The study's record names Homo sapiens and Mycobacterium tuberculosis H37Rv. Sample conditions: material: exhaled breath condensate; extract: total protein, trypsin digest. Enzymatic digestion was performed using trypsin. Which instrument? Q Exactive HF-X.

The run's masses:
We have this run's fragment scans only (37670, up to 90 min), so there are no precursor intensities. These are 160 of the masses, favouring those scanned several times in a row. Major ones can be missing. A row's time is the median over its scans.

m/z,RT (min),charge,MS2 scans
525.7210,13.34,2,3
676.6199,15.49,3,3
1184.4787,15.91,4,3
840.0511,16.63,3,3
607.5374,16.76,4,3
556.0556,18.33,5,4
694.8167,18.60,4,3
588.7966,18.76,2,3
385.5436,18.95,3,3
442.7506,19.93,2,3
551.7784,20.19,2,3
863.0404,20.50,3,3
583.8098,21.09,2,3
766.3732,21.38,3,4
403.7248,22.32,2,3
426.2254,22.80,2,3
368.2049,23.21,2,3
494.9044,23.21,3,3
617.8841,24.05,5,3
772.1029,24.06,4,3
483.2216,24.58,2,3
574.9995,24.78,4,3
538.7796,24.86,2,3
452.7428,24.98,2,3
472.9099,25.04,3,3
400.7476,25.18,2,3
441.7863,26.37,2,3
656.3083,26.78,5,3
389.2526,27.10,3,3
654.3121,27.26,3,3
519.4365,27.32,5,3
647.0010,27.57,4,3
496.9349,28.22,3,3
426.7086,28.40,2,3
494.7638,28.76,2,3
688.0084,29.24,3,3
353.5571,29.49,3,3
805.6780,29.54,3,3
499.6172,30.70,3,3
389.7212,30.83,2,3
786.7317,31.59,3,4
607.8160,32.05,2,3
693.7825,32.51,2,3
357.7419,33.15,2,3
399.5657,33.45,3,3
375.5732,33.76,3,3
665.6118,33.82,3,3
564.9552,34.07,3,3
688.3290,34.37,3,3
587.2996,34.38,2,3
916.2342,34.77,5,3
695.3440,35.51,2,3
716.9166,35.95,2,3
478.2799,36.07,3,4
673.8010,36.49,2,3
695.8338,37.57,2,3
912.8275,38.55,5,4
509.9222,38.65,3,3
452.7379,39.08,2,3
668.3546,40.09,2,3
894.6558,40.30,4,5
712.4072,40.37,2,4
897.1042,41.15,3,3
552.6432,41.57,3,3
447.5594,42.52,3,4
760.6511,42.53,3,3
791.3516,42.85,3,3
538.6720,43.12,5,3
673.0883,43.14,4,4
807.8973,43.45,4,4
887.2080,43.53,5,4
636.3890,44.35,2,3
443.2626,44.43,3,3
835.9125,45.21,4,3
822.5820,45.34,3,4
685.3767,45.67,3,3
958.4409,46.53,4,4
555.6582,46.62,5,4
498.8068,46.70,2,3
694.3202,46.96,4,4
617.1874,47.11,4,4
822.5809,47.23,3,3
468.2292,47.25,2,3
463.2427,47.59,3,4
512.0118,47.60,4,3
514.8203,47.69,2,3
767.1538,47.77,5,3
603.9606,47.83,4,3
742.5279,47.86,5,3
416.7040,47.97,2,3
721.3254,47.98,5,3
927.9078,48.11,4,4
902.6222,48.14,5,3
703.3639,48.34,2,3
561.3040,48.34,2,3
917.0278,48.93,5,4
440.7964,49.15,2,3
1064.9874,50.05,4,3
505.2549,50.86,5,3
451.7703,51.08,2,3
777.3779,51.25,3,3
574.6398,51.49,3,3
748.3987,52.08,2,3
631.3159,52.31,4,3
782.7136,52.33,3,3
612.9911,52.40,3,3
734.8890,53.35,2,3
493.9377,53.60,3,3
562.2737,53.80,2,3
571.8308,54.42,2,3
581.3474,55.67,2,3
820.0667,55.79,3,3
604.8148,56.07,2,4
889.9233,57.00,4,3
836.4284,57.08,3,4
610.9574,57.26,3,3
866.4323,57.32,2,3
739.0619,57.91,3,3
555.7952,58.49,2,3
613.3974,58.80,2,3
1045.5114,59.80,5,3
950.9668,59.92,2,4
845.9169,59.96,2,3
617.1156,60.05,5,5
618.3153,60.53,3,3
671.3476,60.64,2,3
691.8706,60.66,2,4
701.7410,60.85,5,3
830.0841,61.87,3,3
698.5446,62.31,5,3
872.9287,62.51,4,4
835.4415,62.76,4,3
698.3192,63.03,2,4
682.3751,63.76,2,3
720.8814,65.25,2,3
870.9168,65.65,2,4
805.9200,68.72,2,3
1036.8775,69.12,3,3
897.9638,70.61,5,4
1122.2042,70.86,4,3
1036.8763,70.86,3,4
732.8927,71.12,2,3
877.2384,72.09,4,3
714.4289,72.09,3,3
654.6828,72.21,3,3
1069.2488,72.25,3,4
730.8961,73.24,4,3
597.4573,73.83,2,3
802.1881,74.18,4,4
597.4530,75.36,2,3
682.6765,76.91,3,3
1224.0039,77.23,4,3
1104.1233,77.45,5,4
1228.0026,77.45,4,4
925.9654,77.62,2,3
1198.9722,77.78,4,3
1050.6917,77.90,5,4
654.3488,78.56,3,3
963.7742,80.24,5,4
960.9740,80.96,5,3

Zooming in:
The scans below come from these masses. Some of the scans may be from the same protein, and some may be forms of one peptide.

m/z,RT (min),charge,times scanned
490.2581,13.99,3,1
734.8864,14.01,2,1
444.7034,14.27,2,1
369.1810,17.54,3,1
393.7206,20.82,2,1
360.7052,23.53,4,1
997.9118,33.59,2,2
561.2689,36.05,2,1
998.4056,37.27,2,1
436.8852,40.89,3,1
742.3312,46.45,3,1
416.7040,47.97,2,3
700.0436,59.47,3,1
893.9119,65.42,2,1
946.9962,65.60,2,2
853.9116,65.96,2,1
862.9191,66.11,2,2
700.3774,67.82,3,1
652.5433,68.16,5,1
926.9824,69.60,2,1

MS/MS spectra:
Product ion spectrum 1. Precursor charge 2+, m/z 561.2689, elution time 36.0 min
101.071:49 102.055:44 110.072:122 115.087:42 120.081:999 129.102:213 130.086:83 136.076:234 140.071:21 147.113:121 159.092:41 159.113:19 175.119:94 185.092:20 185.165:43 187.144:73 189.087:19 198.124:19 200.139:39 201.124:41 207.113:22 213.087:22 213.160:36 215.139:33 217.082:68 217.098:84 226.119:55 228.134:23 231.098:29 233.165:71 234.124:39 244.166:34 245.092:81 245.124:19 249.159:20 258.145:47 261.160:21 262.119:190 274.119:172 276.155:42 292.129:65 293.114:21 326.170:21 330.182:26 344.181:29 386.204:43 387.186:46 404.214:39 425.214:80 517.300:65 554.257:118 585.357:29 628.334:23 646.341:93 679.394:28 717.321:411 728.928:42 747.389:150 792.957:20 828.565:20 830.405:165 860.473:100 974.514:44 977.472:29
Fragment assignments: y1 at 175.119; y3 at 425.214; y4 at 554.257; y5 at 717.321; y6 at 830.405; y7 at 977.472; b3 at 292.129; y2-NH3 at 245.124; b3-H2O at 274.119; internal-FL-CO at 233.165; internal-FL at 261.160; internal-YE at 293.114; immonium E at 102.055; immonium F at 120.081; immonium Y at 136.076
Proposed sequence: GSFLYEYSR 0.99

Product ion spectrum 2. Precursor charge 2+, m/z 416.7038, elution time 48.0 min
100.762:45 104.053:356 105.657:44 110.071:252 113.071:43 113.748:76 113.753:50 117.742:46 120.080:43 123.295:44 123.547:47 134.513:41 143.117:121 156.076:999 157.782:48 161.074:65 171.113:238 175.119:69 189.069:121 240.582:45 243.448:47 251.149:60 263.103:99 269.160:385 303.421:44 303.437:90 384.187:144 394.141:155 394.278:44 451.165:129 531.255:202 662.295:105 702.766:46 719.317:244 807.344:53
Fragment assignments: y1 at 156.076; y2 at 269.160; y3 at 384.187; y4 at 531.255; y5 at 662.295; y6 at 719.317; b2 at 171.113; y2-H2O at 251.149; a2 at 143.117; internal-GM-CO at 161.074; internal-GM at 189.069; internal-FD at 263.103; internal-MFD at 394.141; internal-GMFD at 451.165; immonium M at 104.053; immonium H at 110.071; immonium F at 120.080
Proposed sequence: LGMFDLH 0.99

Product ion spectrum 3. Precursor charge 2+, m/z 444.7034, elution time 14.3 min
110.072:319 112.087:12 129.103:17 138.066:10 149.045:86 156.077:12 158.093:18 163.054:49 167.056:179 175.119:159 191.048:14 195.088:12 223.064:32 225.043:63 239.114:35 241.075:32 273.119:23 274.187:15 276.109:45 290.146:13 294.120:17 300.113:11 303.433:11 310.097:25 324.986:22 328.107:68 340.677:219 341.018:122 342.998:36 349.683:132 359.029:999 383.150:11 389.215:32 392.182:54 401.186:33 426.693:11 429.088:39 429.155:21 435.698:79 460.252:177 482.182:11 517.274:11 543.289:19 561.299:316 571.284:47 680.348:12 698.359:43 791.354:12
Fragment assignments: y1 at 175.119; y2 at 290.146; y3 at 389.215; y4 at 460.252; y5 at 561.299; y6 at 698.359; y6 2+ at 349.683; y7 2+ at 401.186; b2 at 191.048; b3 at 328.107; b4 at 429.155; y1-NH3 at 158.093; y2-NH3 at 273.119; y5-H2O at 543.289; y6-H2O at 680.348; y6-H2O 2+ at 340.677; y7-H2O 2+ at 392.182; b3-H2O at 310.097; b5-H2O at 482.182; a2 at 163.054; a3 at 300.113; precursor-H2O 2+ at 435.698; internal-HT at 239.114; internal-CH at 241.075; immonium H at 110.072; immonium R-NH3 at 112.087
Proposed sequence: SCHTAVDR 0.99

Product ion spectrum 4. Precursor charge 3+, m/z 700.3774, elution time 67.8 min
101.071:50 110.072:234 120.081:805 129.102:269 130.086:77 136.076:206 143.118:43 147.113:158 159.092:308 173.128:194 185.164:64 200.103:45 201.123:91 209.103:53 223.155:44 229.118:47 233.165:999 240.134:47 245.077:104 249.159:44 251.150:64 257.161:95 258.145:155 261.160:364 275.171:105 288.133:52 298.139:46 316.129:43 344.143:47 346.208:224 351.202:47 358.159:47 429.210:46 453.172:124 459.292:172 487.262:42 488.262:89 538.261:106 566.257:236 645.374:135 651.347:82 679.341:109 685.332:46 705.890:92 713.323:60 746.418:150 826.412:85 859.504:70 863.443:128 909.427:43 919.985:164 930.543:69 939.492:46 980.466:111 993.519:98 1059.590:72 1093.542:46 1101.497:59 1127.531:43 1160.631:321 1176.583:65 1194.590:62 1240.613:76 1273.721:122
Fragment assignments: y1 at 147.113; y2 at 275.171; y3 at 346.208; y4 at 459.292; y5 at 645.374; y6 at 746.418; y7 at 859.504; y8 at 930.543; y9 at 1059.590; y10 at 1160.631; y11 at 1273.721; y12 2+ at 705.890; y15 2+ at 863.443; y16 2+ at 919.985; y17 2+ at 993.519; b2 at 261.160; b7 at 826.412; b8 at 939.492; b11 at 1240.613; y1-H2O at 129.102; y1-NH3 at 130.086; y2-H2O at 257.161; y2-NH3 at 258.145; a2 at 233.165; internal-AQ at 200.103; internal-ID-CO at 201.123; internal-AH at 209.103; internal-HI-CO at 223.155; internal-ID at 229.118; internal-DE at 245.077; internal-HI at 251.150; internal-TW at 288.133; internal-IDE at 358.159; internal-DEAH at 453.172; immonium Q at 101.071; immonium H at 110.072; immonium F at 120.081; immonium W at 159.092
Proposed sequence: IFIDEAHITEALTWLAQK 0.99

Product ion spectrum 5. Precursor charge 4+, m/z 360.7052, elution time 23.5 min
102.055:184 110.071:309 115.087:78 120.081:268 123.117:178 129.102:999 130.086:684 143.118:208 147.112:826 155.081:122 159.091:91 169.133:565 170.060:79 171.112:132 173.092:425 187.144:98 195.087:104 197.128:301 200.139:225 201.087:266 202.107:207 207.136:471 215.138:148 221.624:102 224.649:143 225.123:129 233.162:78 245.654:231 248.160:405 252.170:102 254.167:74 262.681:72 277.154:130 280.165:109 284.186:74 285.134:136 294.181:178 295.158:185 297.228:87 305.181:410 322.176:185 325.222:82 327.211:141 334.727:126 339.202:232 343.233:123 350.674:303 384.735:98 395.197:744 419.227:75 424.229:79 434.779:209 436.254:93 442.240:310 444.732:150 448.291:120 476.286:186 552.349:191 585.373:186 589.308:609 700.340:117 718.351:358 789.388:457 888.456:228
Fragment assignments: y1 at 147.112; y2 at 248.160; y3 at 305.181; y4 at 442.240; y4 2+ at 221.624; y5 at 589.308; y5 2+ at 295.158; y6 at 718.351; y7 at 789.388; y7 2+ at 395.197; y8 at 888.456; y8 2+ at 444.732; b5 at 552.349; y1-H2O at 129.102; y1-NH3 at 130.086; y4-H2O at 424.229; y6-H2O at 700.340; y6-H2O 2+ at 350.674; b3-NH3 at 339.202; b4-NH3 at 436.254; a2 at 200.139; internal-VA-CO at 143.118; internal-PV-CO at 169.133; internal-VA at 171.112; internal-AE-CO at 173.092; internal-HG at 195.087; internal-PV at 197.128; internal-AE at 201.087; internal-FH at 285.134; internal-KPV at 325.222; immonium E at 102.055; immonium H at 110.071; immonium F at 120.081
Proposed sequence: NLKPVVAEFHGTK 0.99

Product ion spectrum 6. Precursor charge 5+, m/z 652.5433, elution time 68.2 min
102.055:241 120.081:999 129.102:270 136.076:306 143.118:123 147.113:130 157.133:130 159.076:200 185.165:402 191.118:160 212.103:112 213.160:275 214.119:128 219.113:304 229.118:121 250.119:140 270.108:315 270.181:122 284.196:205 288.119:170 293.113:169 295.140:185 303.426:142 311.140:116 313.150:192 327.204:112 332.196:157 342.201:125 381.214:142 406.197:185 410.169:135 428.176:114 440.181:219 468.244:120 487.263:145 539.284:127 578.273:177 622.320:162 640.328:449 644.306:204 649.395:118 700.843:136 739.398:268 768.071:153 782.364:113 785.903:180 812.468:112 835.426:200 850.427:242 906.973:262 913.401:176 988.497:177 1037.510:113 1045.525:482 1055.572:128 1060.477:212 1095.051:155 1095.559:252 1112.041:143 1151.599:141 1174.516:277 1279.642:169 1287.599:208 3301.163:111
Fragment assignments: y1 at 147.113; y10 at 1279.642; y13 2+ at 850.427; y14 2+ at 906.973; y15 2+ at 988.497; y16 2+ at 1045.525; y17 2+ at 1095.051; y18 2+ at 1151.599; y18 3+ at 768.071; b2 at 213.160; b5 at 539.284; b6 at 640.328; b7 at 739.398; y1-H2O at 129.102; b6-H2O at 622.320; a2 at 185.165; internal-ALV at 284.196; internal-PNT-H2O at 295.140; internal-PNT at 313.150; internal-LVN at 327.204; internal-FAL at 332.196; internal-DPNT at 428.176; immonium E at 102.055; immonium F at 120.081; immonium Y at 136.076; y17 2+ isotope at 1095.559
Proposed sequence: VLDPNTVFALVNYISFK(+58.01)GKWEKPFEMK 0.35

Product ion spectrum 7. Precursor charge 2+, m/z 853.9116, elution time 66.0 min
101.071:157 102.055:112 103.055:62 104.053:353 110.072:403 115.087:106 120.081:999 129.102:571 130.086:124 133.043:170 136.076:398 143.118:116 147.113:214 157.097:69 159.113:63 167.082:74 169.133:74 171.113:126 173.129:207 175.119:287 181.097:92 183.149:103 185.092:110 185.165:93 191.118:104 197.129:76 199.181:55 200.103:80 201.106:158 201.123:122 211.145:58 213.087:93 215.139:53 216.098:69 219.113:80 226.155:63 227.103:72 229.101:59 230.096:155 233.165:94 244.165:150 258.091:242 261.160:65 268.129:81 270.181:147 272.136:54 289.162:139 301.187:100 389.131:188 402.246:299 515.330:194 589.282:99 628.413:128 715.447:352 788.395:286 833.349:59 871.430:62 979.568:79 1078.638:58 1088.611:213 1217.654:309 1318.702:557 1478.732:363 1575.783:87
Fragment assignments: y1 at 175.119; y2 at 289.162; y3 at 402.246; y4 at 515.330; y5 at 628.413; y6 at 715.447; y9 at 1088.611; y10 at 1217.654; y11 at 1318.702; y12 at 1478.732; y13 at 1575.783; y13 2+ at 788.395; b2 at 229.101; b3 at 389.131; y2-NH3 at 272.136; a2 at 201.106; internal-LS-CO at 173.129; internal-LS at 201.123; internal-PC(+57.02)-CO at 230.096; internal-PC(+57.02) at 258.091; immonium E at 102.055; immonium M at 104.053; immonium C(cam) at 133.043; immonium Y at 136.076
Proposed sequence: MPC(+57.02)TED(-18.01)YLSLILNR 0.85

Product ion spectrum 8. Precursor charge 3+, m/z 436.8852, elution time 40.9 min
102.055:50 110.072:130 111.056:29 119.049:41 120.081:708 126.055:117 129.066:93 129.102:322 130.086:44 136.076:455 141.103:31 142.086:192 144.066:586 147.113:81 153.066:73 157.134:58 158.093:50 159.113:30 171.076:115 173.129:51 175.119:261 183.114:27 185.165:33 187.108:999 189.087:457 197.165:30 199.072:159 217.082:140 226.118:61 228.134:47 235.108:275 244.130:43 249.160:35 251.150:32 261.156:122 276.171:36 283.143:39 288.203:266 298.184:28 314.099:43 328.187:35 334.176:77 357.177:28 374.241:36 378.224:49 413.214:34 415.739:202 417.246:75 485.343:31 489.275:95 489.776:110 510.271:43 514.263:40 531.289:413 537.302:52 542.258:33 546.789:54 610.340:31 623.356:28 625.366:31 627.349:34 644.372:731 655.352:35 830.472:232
Fragment assignments: y1 at 175.119; y2 at 288.203; y3 at 417.246; y4 at 531.289; y5 at 644.372; y6 at 830.472; y6 2+ at 415.739; y7 2+ at 489.275; y8 2+ at 546.789; b2 at 217.082; y1-NH3 at 158.093; y4-NH3 at 514.263; y5-NH3 at 627.349; b2-H2O at 199.072; b3-H2O at 314.099; a2 at 189.087; internal-LN at 228.134; internal-FK(+58.01) at 334.176; internal-LNE at 357.177; immonium E at 102.055; immonium F at 120.081; y7 2+ isotope at 489.776
Proposed sequence: DTDFK(+58.01)LNELR 0.75

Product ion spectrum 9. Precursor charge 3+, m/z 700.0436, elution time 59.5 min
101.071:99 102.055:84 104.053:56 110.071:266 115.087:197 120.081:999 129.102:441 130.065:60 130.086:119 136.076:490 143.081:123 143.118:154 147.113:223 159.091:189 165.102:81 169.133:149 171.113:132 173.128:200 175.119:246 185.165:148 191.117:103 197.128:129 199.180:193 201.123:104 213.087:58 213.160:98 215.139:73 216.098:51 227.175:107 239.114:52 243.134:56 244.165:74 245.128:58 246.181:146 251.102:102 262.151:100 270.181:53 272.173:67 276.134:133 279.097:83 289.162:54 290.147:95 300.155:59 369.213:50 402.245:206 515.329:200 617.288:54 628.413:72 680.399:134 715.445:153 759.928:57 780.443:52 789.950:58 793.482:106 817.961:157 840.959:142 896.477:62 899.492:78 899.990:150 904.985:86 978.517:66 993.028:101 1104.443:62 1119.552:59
Fragment assignments: y1 at 147.113; y2 at 246.181; y3 2+ at 173.128; y6 at 680.399; y7 at 793.482; y14 2+ at 840.959; y15 2+ at 904.985; y16 2+ at 978.517; b2 at 143.081; b3 at 290.147; b10 at 1119.552; y1-H2O at 129.102; y1-NH3 at 130.086; y15-NH3 2+ at 896.477; a2 at 115.087; a3 at 262.151; internal-LT-H2O at 197.128; internal-LT at 215.139; internal-FQ at 276.134; immonium Q at 101.071; immonium F at 120.081; immonium Y at 136.076; immonium W at 159.091
Proposed sequence: AAFQYRPPSTWLTAYVVK 0.99

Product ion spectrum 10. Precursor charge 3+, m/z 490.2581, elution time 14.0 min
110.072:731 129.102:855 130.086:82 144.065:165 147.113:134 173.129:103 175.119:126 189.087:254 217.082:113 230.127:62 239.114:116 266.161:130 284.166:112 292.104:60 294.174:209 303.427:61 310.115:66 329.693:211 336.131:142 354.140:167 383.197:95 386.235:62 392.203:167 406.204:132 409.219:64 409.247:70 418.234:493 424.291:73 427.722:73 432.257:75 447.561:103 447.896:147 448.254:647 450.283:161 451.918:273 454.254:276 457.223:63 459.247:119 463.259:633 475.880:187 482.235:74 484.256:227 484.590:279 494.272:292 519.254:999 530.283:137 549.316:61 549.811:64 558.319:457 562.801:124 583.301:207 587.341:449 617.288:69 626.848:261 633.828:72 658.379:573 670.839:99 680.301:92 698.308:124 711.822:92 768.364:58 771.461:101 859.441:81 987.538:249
Fragment assignments: y1 at 147.113; y3 at 450.283; y4 at 587.341; y4 2+ at 294.174; y5 at 658.379; y5 2+ at 329.693; y6 at 771.461; y6 2+ at 386.235; y8 at 987.538; y8 2+ at 494.272; y9 2+ at 558.319; y10 2+ at 626.848; y10 3+ at 418.234; y11 3+ at 451.918; b2 at 217.082; b3 at 354.140; b4 at 482.235; b6 at 698.308; b7 2+ at 406.204; y1-H2O at 129.102; y1-NH3 at 130.086; y9-H2O 2+ at 549.316; y9-NH3 2+ at 549.811; b3-H2O at 336.131; b6-H2O at 680.301; a2 at 189.087; precursor-H2O 3+ at 484.256; internal-TH at 239.114; internal-HK at 266.161; immonium H at 110.072; precursor-H2O 3+ isotope at 484.590
Proposed sequence: DTHKSEIAHRFK 0.99

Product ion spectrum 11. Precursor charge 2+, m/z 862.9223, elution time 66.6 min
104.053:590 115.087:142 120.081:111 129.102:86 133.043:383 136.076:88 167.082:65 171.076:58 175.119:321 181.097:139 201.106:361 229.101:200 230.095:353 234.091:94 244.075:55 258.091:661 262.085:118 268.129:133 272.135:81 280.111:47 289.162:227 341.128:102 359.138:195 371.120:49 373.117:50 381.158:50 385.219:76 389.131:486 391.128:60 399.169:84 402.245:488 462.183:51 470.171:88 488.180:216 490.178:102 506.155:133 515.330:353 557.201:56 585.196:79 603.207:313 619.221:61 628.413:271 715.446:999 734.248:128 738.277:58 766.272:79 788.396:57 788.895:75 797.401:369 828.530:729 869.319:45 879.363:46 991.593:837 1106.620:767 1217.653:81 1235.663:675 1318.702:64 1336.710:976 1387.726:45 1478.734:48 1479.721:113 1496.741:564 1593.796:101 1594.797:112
Against scan 7, the neutral mass is about 18.02 Da heavier. The peaks in common include scan 7's b2, b3, y1, y2, y3, y4, y5 and y6. Shifted by that mass: that scan's y9 to 1106.620, y10 to 1235.663, y11 to 1336.710, y12 to 1496.741, y13 to 1593.796.
Fragment assignments: y1 at 175.119; y2 at 289.162; y3 at 402.245; y4 at 515.330; y5 at 628.413; y6 at 715.446; y7 at 828.530; y8 at 991.593; y9 at 1106.620; y10 at 1235.663; y11 at 1336.710; y12 at 1496.741; y13 at 1593.796; y13 2+ at 797.401; b2 at 229.101; b3 at 389.131; b4 at 490.178; b5 at 619.221; b6 at 734.248; y2-NH3 at 272.135; y3-NH3 at 385.219; y10-H2O at 1217.653; y11-H2O at 1318.702; y12-H2O at 1478.734; y12-NH3 at 1479.721; y13-H2O 2+ at 788.396; y13-NH3 2+ at 788.895; b3-H2O at 371.120; a2 at 201.106; a4 at 462.183; internal-PC(+57.02)-CO at 230.095; internal-C(+57.02)T-CO at 234.091; internal-C(+57.02)T-H2O at 244.075; internal-PC(+57.02) at 258.091; internal-C(+57.02)T at 262.085; internal-PC(+57.02)T-H2O at 341.128; internal-PC(+57.02)T at 359.138; internal-C(+57.02)TE-H2O at 373.117; internal-C(+57.02)TE at 391.128; internal-PC(+57.02)TE at 488.180; internal-C(+57.02)TED at 506.155; internal-PC(+57.02)TED at 603.207; internal-PC(+57.02)TEDY at 766.272; immonium M at 104.053; immonium C(cam) at 133.043; immonium Y at 136.076; y13 isotope at 1594.797
Proposed sequence: MPC(+57.02)TEDYLSLILNR 0.99

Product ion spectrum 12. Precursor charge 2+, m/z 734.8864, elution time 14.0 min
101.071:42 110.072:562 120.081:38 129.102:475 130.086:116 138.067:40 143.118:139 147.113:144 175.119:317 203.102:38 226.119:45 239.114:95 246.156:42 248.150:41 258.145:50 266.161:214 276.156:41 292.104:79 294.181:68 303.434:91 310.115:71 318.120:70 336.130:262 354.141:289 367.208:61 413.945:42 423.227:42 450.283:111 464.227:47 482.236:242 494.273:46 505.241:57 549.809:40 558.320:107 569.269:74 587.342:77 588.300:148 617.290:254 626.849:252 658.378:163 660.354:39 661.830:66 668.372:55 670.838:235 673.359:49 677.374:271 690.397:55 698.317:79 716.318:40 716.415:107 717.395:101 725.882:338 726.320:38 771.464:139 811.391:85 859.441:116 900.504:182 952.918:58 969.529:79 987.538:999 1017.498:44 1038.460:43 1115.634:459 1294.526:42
Same neutral mass as scan 10, at another charge and at about the same time. The peaks in common include that scan's y3, y4, y5, y6, y8, y8 2+, y9 2+ and y10 2+.
Fragment assignments: y1 at 147.113; y2 at 294.181; y3 at 450.283; y4 at 587.342; y5 at 658.378; y6 at 771.464; y7 at 900.504; y8 at 987.538; y8 2+ at 494.273; y9 at 1115.634; y9 2+ at 558.320; y10 2+ at 626.849; y11 2+ at 677.374; b3 at 354.141; b4 at 482.236; b5 at 569.269; b6 at 698.317; b7 at 811.391; b10 2+ at 588.300; b11 2+ at 661.830; y1-H2O at 129.102; y1-NH3 at 130.086; y8-H2O at 969.529; y9-NH3 2+ at 549.809; y11-H2O 2+ at 668.372; b3-H2O at 336.130; b4-H2O at 464.227; precursor-H2O 2+ at 725.882; internal-TH at 239.114; internal-HK at 266.161; internal-THK at 367.208; immonium H at 110.072; immonium F at 120.081
Proposed sequence: DTHKSEIAHRFK 0.99

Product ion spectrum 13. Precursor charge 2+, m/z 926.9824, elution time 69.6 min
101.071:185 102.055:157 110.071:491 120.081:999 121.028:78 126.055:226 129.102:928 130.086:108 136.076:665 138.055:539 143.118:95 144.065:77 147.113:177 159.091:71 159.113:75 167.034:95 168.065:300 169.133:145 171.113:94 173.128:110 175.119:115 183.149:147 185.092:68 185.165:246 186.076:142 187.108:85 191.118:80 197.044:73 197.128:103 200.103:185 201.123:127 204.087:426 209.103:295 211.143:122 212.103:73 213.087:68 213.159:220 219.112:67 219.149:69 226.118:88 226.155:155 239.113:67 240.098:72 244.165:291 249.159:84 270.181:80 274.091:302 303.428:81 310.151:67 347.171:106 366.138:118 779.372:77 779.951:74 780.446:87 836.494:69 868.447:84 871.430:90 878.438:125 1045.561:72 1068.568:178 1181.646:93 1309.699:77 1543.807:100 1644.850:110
Fragment assignments: y1 at 175.119; y8 at 868.447; y10 at 1068.568; y11 at 1181.646; y12 at 1309.699; y14 at 1543.807; y15 at 1644.850; b2 at 209.103; b3 at 310.151; immonium Q at 101.071; immonium H at 110.071; immonium F at 120.081; immonium Y at 136.076
Proposed sequence: AHTSFQISLSVSYIGSR 0.80

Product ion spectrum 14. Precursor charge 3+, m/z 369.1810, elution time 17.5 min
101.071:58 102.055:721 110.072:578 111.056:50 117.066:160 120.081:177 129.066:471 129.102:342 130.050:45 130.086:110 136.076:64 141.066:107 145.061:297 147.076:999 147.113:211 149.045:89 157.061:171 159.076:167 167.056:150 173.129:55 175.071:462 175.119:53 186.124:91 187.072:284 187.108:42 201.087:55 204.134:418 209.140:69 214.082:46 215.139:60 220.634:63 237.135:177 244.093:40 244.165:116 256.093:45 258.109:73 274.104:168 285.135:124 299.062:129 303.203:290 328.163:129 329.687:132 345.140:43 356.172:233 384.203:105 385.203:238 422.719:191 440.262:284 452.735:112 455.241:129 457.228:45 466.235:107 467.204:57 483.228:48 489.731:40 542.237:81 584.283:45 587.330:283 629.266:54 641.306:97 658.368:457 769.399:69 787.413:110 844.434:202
Fragment assignments: y1 at 147.113; y2 at 204.134; y3 at 303.203; y4 at 440.262; y4 2+ at 220.634; y5 at 587.330; y6 at 658.368; y6 2+ at 329.687; y7 at 787.413; y8 at 844.434; y8 2+ at 422.719; y9 2+ at 466.235; b2 at 175.071; y1-H2O at 129.102; y1-NH3 at 130.086; y2-H2O at 186.124; y2-NH3 at 187.108; y7-H2O at 769.399; y7-H2O 2+ at 385.203; y9-H2O 2+ at 457.228; b2-H2O at 157.061; b3-H2O at 244.093; a2 at 147.076; internal-SG-CO at 117.066; internal-SG at 145.061; internal-GE-CO at 159.076; internal-GE at 187.072; internal-EA at 201.087; internal-HV-CO at 209.140; internal-HV at 237.135; internal-SGE-H2O at 256.093; internal-GEA at 258.109; internal-SGE at 274.104; internal-FH at 285.135; internal-SGEA at 345.140; internal-AFH at 356.172; internal-FHV at 384.203; internal-AFHV at 455.241; immonium E at 102.055; immonium H at 110.072; immonium F at 120.081
Proposed sequence: SSSGEAFHVGK 0.99

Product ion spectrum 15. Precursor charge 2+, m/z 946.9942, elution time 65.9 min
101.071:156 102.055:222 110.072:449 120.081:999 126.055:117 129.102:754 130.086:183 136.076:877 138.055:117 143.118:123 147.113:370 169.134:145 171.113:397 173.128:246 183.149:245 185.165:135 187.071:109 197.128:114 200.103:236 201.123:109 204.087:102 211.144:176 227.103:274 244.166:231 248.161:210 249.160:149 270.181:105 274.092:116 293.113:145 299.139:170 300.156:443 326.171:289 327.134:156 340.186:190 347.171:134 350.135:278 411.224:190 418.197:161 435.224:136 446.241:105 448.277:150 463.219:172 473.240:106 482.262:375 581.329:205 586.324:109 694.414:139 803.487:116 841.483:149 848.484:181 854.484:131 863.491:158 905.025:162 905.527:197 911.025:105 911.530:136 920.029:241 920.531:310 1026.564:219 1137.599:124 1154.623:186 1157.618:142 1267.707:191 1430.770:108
Fragment assignments: y1 at 147.113; y2 at 248.161; y3 at 411.224; y4 at 482.262; y5 at 581.329; y6 at 694.414; y7 at 841.483; y9 at 1026.564; y10 at 1154.623; y11 at 1267.707; y12 at 1430.770; b2 at 171.113; b3 at 300.156; b4 at 463.219; y1-H2O at 129.102; y1-NH3 at 130.086; y10-NH3 at 1137.599; a2 at 143.118; a4 at 435.224; internal-GE at 187.071; internal-EY at 293.113; internal-YY-CO at 299.139; internal-YY at 327.134; internal-GEY at 350.135; internal-NAFL at 446.241; immonium Q at 101.071; immonium E at 102.055; immonium F at 120.081; immonium Y at 136.076
Proposed sequence: LGEYYLQNAFLVAYTK 0.99

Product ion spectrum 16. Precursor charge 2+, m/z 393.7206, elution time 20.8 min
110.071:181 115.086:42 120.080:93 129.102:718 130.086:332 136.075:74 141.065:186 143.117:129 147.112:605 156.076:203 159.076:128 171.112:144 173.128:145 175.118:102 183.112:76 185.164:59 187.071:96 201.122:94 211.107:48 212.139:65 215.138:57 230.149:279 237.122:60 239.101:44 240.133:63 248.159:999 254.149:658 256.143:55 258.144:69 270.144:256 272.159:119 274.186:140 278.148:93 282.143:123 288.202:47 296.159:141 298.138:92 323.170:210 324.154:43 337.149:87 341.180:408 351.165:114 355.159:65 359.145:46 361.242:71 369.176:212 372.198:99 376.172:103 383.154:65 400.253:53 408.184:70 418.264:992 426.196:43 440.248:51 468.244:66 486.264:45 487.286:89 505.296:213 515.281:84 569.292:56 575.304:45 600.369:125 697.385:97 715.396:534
Fragment assignments: y1 at 147.112; y2 at 248.159; y3 at 361.242; y4 at 418.264; y5 at 505.296; y7 at 715.396; b3 at 282.143; b4 at 369.176; b5 at 426.196; y1-H2O at 129.102; y1-NH3 at 130.086; y2-H2O at 230.149; y4-H2O at 400.253; y4-NH3 2+ at 201.122; y5-H2O at 487.286; y6-H2O at 600.369; y7-H2O at 697.385; b4-H2O at 351.165; b5-H2O at 408.184; a2 at 141.065; a3 at 254.149; a4 at 341.180; internal-GI-CO at 143.117; internal-GI at 171.112; internal-D(-18.01)L-CO at 183.112; internal-D(-18.01)L at 211.107; internal-IT at 215.138; internal-LSG-H2O at 240.133; internal-LSG at 258.144; internal-GIT at 272.159; internal-D(-18.01)LS at 298.138; internal-D(-18.01)LSG at 355.159
Proposed sequence: AD(-18.01)LSGITK 0.50; or ADLS(-18.01)GITK 0.10

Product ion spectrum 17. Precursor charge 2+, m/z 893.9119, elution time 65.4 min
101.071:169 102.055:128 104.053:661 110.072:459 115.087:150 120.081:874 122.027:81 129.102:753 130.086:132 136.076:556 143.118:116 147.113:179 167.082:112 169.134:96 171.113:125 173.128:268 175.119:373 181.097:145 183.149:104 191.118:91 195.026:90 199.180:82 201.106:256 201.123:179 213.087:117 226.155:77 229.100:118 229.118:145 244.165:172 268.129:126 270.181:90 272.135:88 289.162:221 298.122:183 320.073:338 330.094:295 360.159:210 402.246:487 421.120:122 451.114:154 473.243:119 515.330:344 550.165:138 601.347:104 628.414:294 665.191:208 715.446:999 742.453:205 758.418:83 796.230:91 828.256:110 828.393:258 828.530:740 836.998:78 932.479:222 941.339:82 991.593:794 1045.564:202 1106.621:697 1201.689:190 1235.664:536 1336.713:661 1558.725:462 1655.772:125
Against scan 11, the neutral mass is about 61.98 Da heavier. The peaks in common include scan 11's y4, y5, y6, y7, y8, y9, y10 and y11. Moved by the same mass, divided by the ion's charge: scan 11's b3 to 451.114, b6 to 796.230, y12 to 1558.725, y13 to 1655.772, y13 2+ to 828.393.
Fragment assignments: y1 at 175.119; y2 at 289.162; y3 at 402.246; y4 at 515.330; y5 at 628.414; y6 at 715.446; y7 at 828.530; y8 at 991.593; y9 at 1106.621; y10 at 1235.664; y11 at 1336.713; y12 at 1558.725; y13 at 1655.772; y13 2+ at 828.393; b2 at 229.100; b3 at 451.114; b6 at 796.230; y2-NH3 at 272.135; a2 at 201.106; internal-LS-CO at 173.128; internal-LS at 201.123; internal-PC(+119.00) at 320.073; internal-PC(+119.00)T at 421.120; internal-PC(+119.00)TE at 550.165; internal-PC(+119.00)TED at 665.191; internal-PC(+119.00)TEDY at 828.256; immonium E at 102.055; immonium M at 104.053; immonium Y at 136.076
Proposed sequence: MPC(+119.00)TEDYLSLILNR 0.90

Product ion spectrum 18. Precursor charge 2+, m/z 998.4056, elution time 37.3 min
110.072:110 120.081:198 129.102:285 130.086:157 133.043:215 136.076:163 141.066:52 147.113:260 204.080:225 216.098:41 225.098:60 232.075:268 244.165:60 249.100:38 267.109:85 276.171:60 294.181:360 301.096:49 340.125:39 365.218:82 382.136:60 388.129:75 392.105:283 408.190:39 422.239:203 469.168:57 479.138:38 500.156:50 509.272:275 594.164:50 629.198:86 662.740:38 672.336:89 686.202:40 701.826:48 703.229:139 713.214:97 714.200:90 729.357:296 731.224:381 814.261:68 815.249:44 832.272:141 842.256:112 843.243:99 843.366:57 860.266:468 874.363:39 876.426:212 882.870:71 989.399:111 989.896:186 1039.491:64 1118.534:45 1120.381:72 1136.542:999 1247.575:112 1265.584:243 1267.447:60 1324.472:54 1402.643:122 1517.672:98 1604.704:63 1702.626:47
Fragment assignments: y1 at 147.113; y2 at 294.181; y3 at 365.218; y4 at 422.239; y5 at 509.272; y6 at 672.336; y7 at 729.357; y8 at 876.426; y9 at 1039.491; y10 at 1136.542; y11 at 1265.584; y12 at 1402.643; y12 2+ at 701.826; y13 at 1517.672; y14 at 1604.704; y15 2+ at 882.870; b2 at 232.075; b3 at 392.105; b4 at 479.138; b5 at 594.164; b6 at 731.224; b7 at 860.266; b9 at 1120.381; b10 at 1267.447; b11 at 1324.472; b11 2+ at 662.740; b15 at 1702.626; y1-H2O at 129.102; y1-NH3 at 130.086; y2-H2O at 276.171; y10-H2O at 1118.534; y11-H2O at 1247.575; y15-NH3 2+ at 874.363; b6-H2O at 713.214; b6-NH3 at 714.200; b7-H2O at 842.256; b7-NH3 at 843.243; a1 at 133.043; a2 at 204.080; a6 at 703.229; a7 at 832.272; precursor-H2O 2+ at 989.399; precursor-NH3 2+ at 989.896; internal-SGA at 216.098; internal-HE-H2O at 249.100; internal-HE at 267.109; internal-SN(+0.98)H at 340.125; internal-N(+0.98)HE at 382.136; internal-PYF at 408.190; internal-SN(+0.98)HE at 469.168; internal-C(+57.02)SN(+0.98)H at 500.156; immonium H at 110.072; immonium F at 120.081; immonium Y at 136.076
Proposed sequence: C(+57.02)AC(+57.02)SN(+0.98)HEPYFGYSGAFK 0.99

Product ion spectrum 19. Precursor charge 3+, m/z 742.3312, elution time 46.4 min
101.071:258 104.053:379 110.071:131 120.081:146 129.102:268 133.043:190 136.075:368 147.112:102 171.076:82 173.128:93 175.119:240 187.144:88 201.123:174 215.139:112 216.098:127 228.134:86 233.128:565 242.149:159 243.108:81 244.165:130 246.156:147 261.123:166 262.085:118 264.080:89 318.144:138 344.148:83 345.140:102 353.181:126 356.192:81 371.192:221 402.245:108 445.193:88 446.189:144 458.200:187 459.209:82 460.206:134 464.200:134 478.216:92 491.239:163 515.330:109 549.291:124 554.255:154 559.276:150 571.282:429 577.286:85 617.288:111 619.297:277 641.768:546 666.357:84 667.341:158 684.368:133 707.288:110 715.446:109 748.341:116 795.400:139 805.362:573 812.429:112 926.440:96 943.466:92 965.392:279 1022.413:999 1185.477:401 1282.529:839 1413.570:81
Fragment assignments: y1 at 175.119; y2 at 246.156; y4 at 491.239; y5 at 619.297; y6 at 748.341; y7 at 805.362; y8 at 965.392; y9 at 1022.413; y10 at 1185.477; y11 at 1282.529; y11 2+ at 641.768; y12 at 1413.570; y12 2+ at 707.288; b2 at 216.098; b4 at 458.200; b5 at 571.282; b6 at 684.368; b7 at 812.429; b8 at 943.466; b5-NH3 at 554.255; b6-H2O at 666.357; b6-NH3 at 667.341; b7-NH3 at 795.400; b8-NH3 at 926.440; internal-NL at 228.134; internal-PY-CO at 233.128; internal-LQ at 242.149; internal-QN at 243.108; internal-PY at 261.123; internal-PYG at 318.144; internal-QNL at 356.192; immonium Q at 101.071; immonium M at 104.053; immonium C(cam) at 133.043; immonium Y at 136.075
Proposed sequence: NTQNLLQMPYGC(+57.02)GEQNMAR 0.99

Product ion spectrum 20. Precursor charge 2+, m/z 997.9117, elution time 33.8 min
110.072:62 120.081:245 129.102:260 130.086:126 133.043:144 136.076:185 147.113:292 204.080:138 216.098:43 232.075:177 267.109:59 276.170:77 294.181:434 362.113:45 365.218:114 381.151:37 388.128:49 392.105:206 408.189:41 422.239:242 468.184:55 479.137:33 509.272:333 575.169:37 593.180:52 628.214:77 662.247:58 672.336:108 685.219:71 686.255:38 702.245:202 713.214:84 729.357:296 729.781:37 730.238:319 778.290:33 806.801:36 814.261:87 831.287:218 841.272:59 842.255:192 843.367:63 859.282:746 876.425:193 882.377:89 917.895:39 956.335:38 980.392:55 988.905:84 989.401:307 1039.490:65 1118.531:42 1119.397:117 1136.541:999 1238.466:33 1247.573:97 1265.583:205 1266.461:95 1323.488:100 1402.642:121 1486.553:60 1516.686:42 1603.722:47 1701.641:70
Relative to scan 18, this peptide measures about 0.99 Da lighter. Shared peaks include that scan's y5, y6, y7, y8, y9, y10, y11 and y12. Shifted by that mass: that scan's b5 to 593.180, b6 to 730.238, b7 to 859.282, b9 to 1119.397, b10 to 1266.461.
Fragment assignments: y1 at 147.113; y2 at 294.181; y3 at 365.218; y4 at 422.239; y5 at 509.272; y6 at 672.336; y7 at 729.357; y8 at 876.425; y9 at 1039.490; y10 at 1136.541; y11 at 1265.583; y12 at 1402.642; y13 at 1516.686; y14 at 1603.722; y15 2+ at 882.377; y16 2+ at 917.895; b2 at 232.075; b3 at 392.105; b4 at 479.137; b5 at 593.180; b6 at 730.238; b7 at 859.282; b8 at 956.335; b9 at 1119.397; b10 at 1266.461; b11 at 1323.488; b11 2+ at 662.247; b12 at 1486.553; b15 at 1701.641; y1-H2O at 129.102; y1-NH3 at 130.086; y2-H2O at 276.170; y10-H2O at 1118.531; y11-H2O at 1247.573; b5-H2O at 575.169; b6-NH3 at 713.214; b7-H2O at 841.272; b7-NH3 at 842.255; b13-H2O 2+ at 778.290; b14-H2O 2+ at 806.801; a1 at 133.043; a2 at 204.080; a6 at 702.245; a7 at 831.287; a10 at 1238.466; precursor-H2O 2+ at 988.905; precursor-NH3 2+ at 989.401; internal-SGA at 216.098; internal-HE at 267.109; internal-C(+57.02)SN at 362.113; internal-NHE at 381.151; internal-PYF at 408.189; internal-SNHE at 468.184; immonium H at 110.072; immonium F at 120.081; immonium Y at 136.076
Proposed sequence: C(+57.02)AC(+57.02)SNHEPYFGYSGAFK 0.99

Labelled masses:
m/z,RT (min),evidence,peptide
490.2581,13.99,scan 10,DTHKSEIAHRFK
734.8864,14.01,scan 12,DTHKSEIAHRFK
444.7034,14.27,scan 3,SCHTAVDR
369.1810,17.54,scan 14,SSSGEAFHVGK
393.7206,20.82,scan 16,AD(-18.01)LSGITK (uncertain)
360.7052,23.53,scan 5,NLKPVVAEFHGTK
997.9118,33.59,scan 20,C(+57.02)AC(+57.02)SNHEPYFGYSGAFK
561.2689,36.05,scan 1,GSFLYEYSR
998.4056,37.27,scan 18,C(+57.02)AC(+57.02)SN(+0.98)HEPYFGYSGAFK
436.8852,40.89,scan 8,DTDFK(+58.01)LNELR (uncertain)
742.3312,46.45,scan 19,NTQNLLQMPYGC(+57.02)GEQNMAR
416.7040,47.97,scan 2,LGMFDLH
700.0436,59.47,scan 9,AAFQYRPPSTWLTAYVVK
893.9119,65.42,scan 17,MPC(+119.00)TEDYLSLILNR
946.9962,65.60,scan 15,LGEYYLQNAFLVAYTK
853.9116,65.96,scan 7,MPC(+57.02)TED(-18.01)YLSLILNR
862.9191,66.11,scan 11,MPC(+57.02)TEDYLSLILNR
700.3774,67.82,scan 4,IFIDEAHITEALTWLAQK
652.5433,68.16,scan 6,VLDPNTVFALVNYISFK(+58.01)GKWEKPFEMK (only a guess)
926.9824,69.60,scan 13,AHTSFQISLSVSYIGSR (uncertain)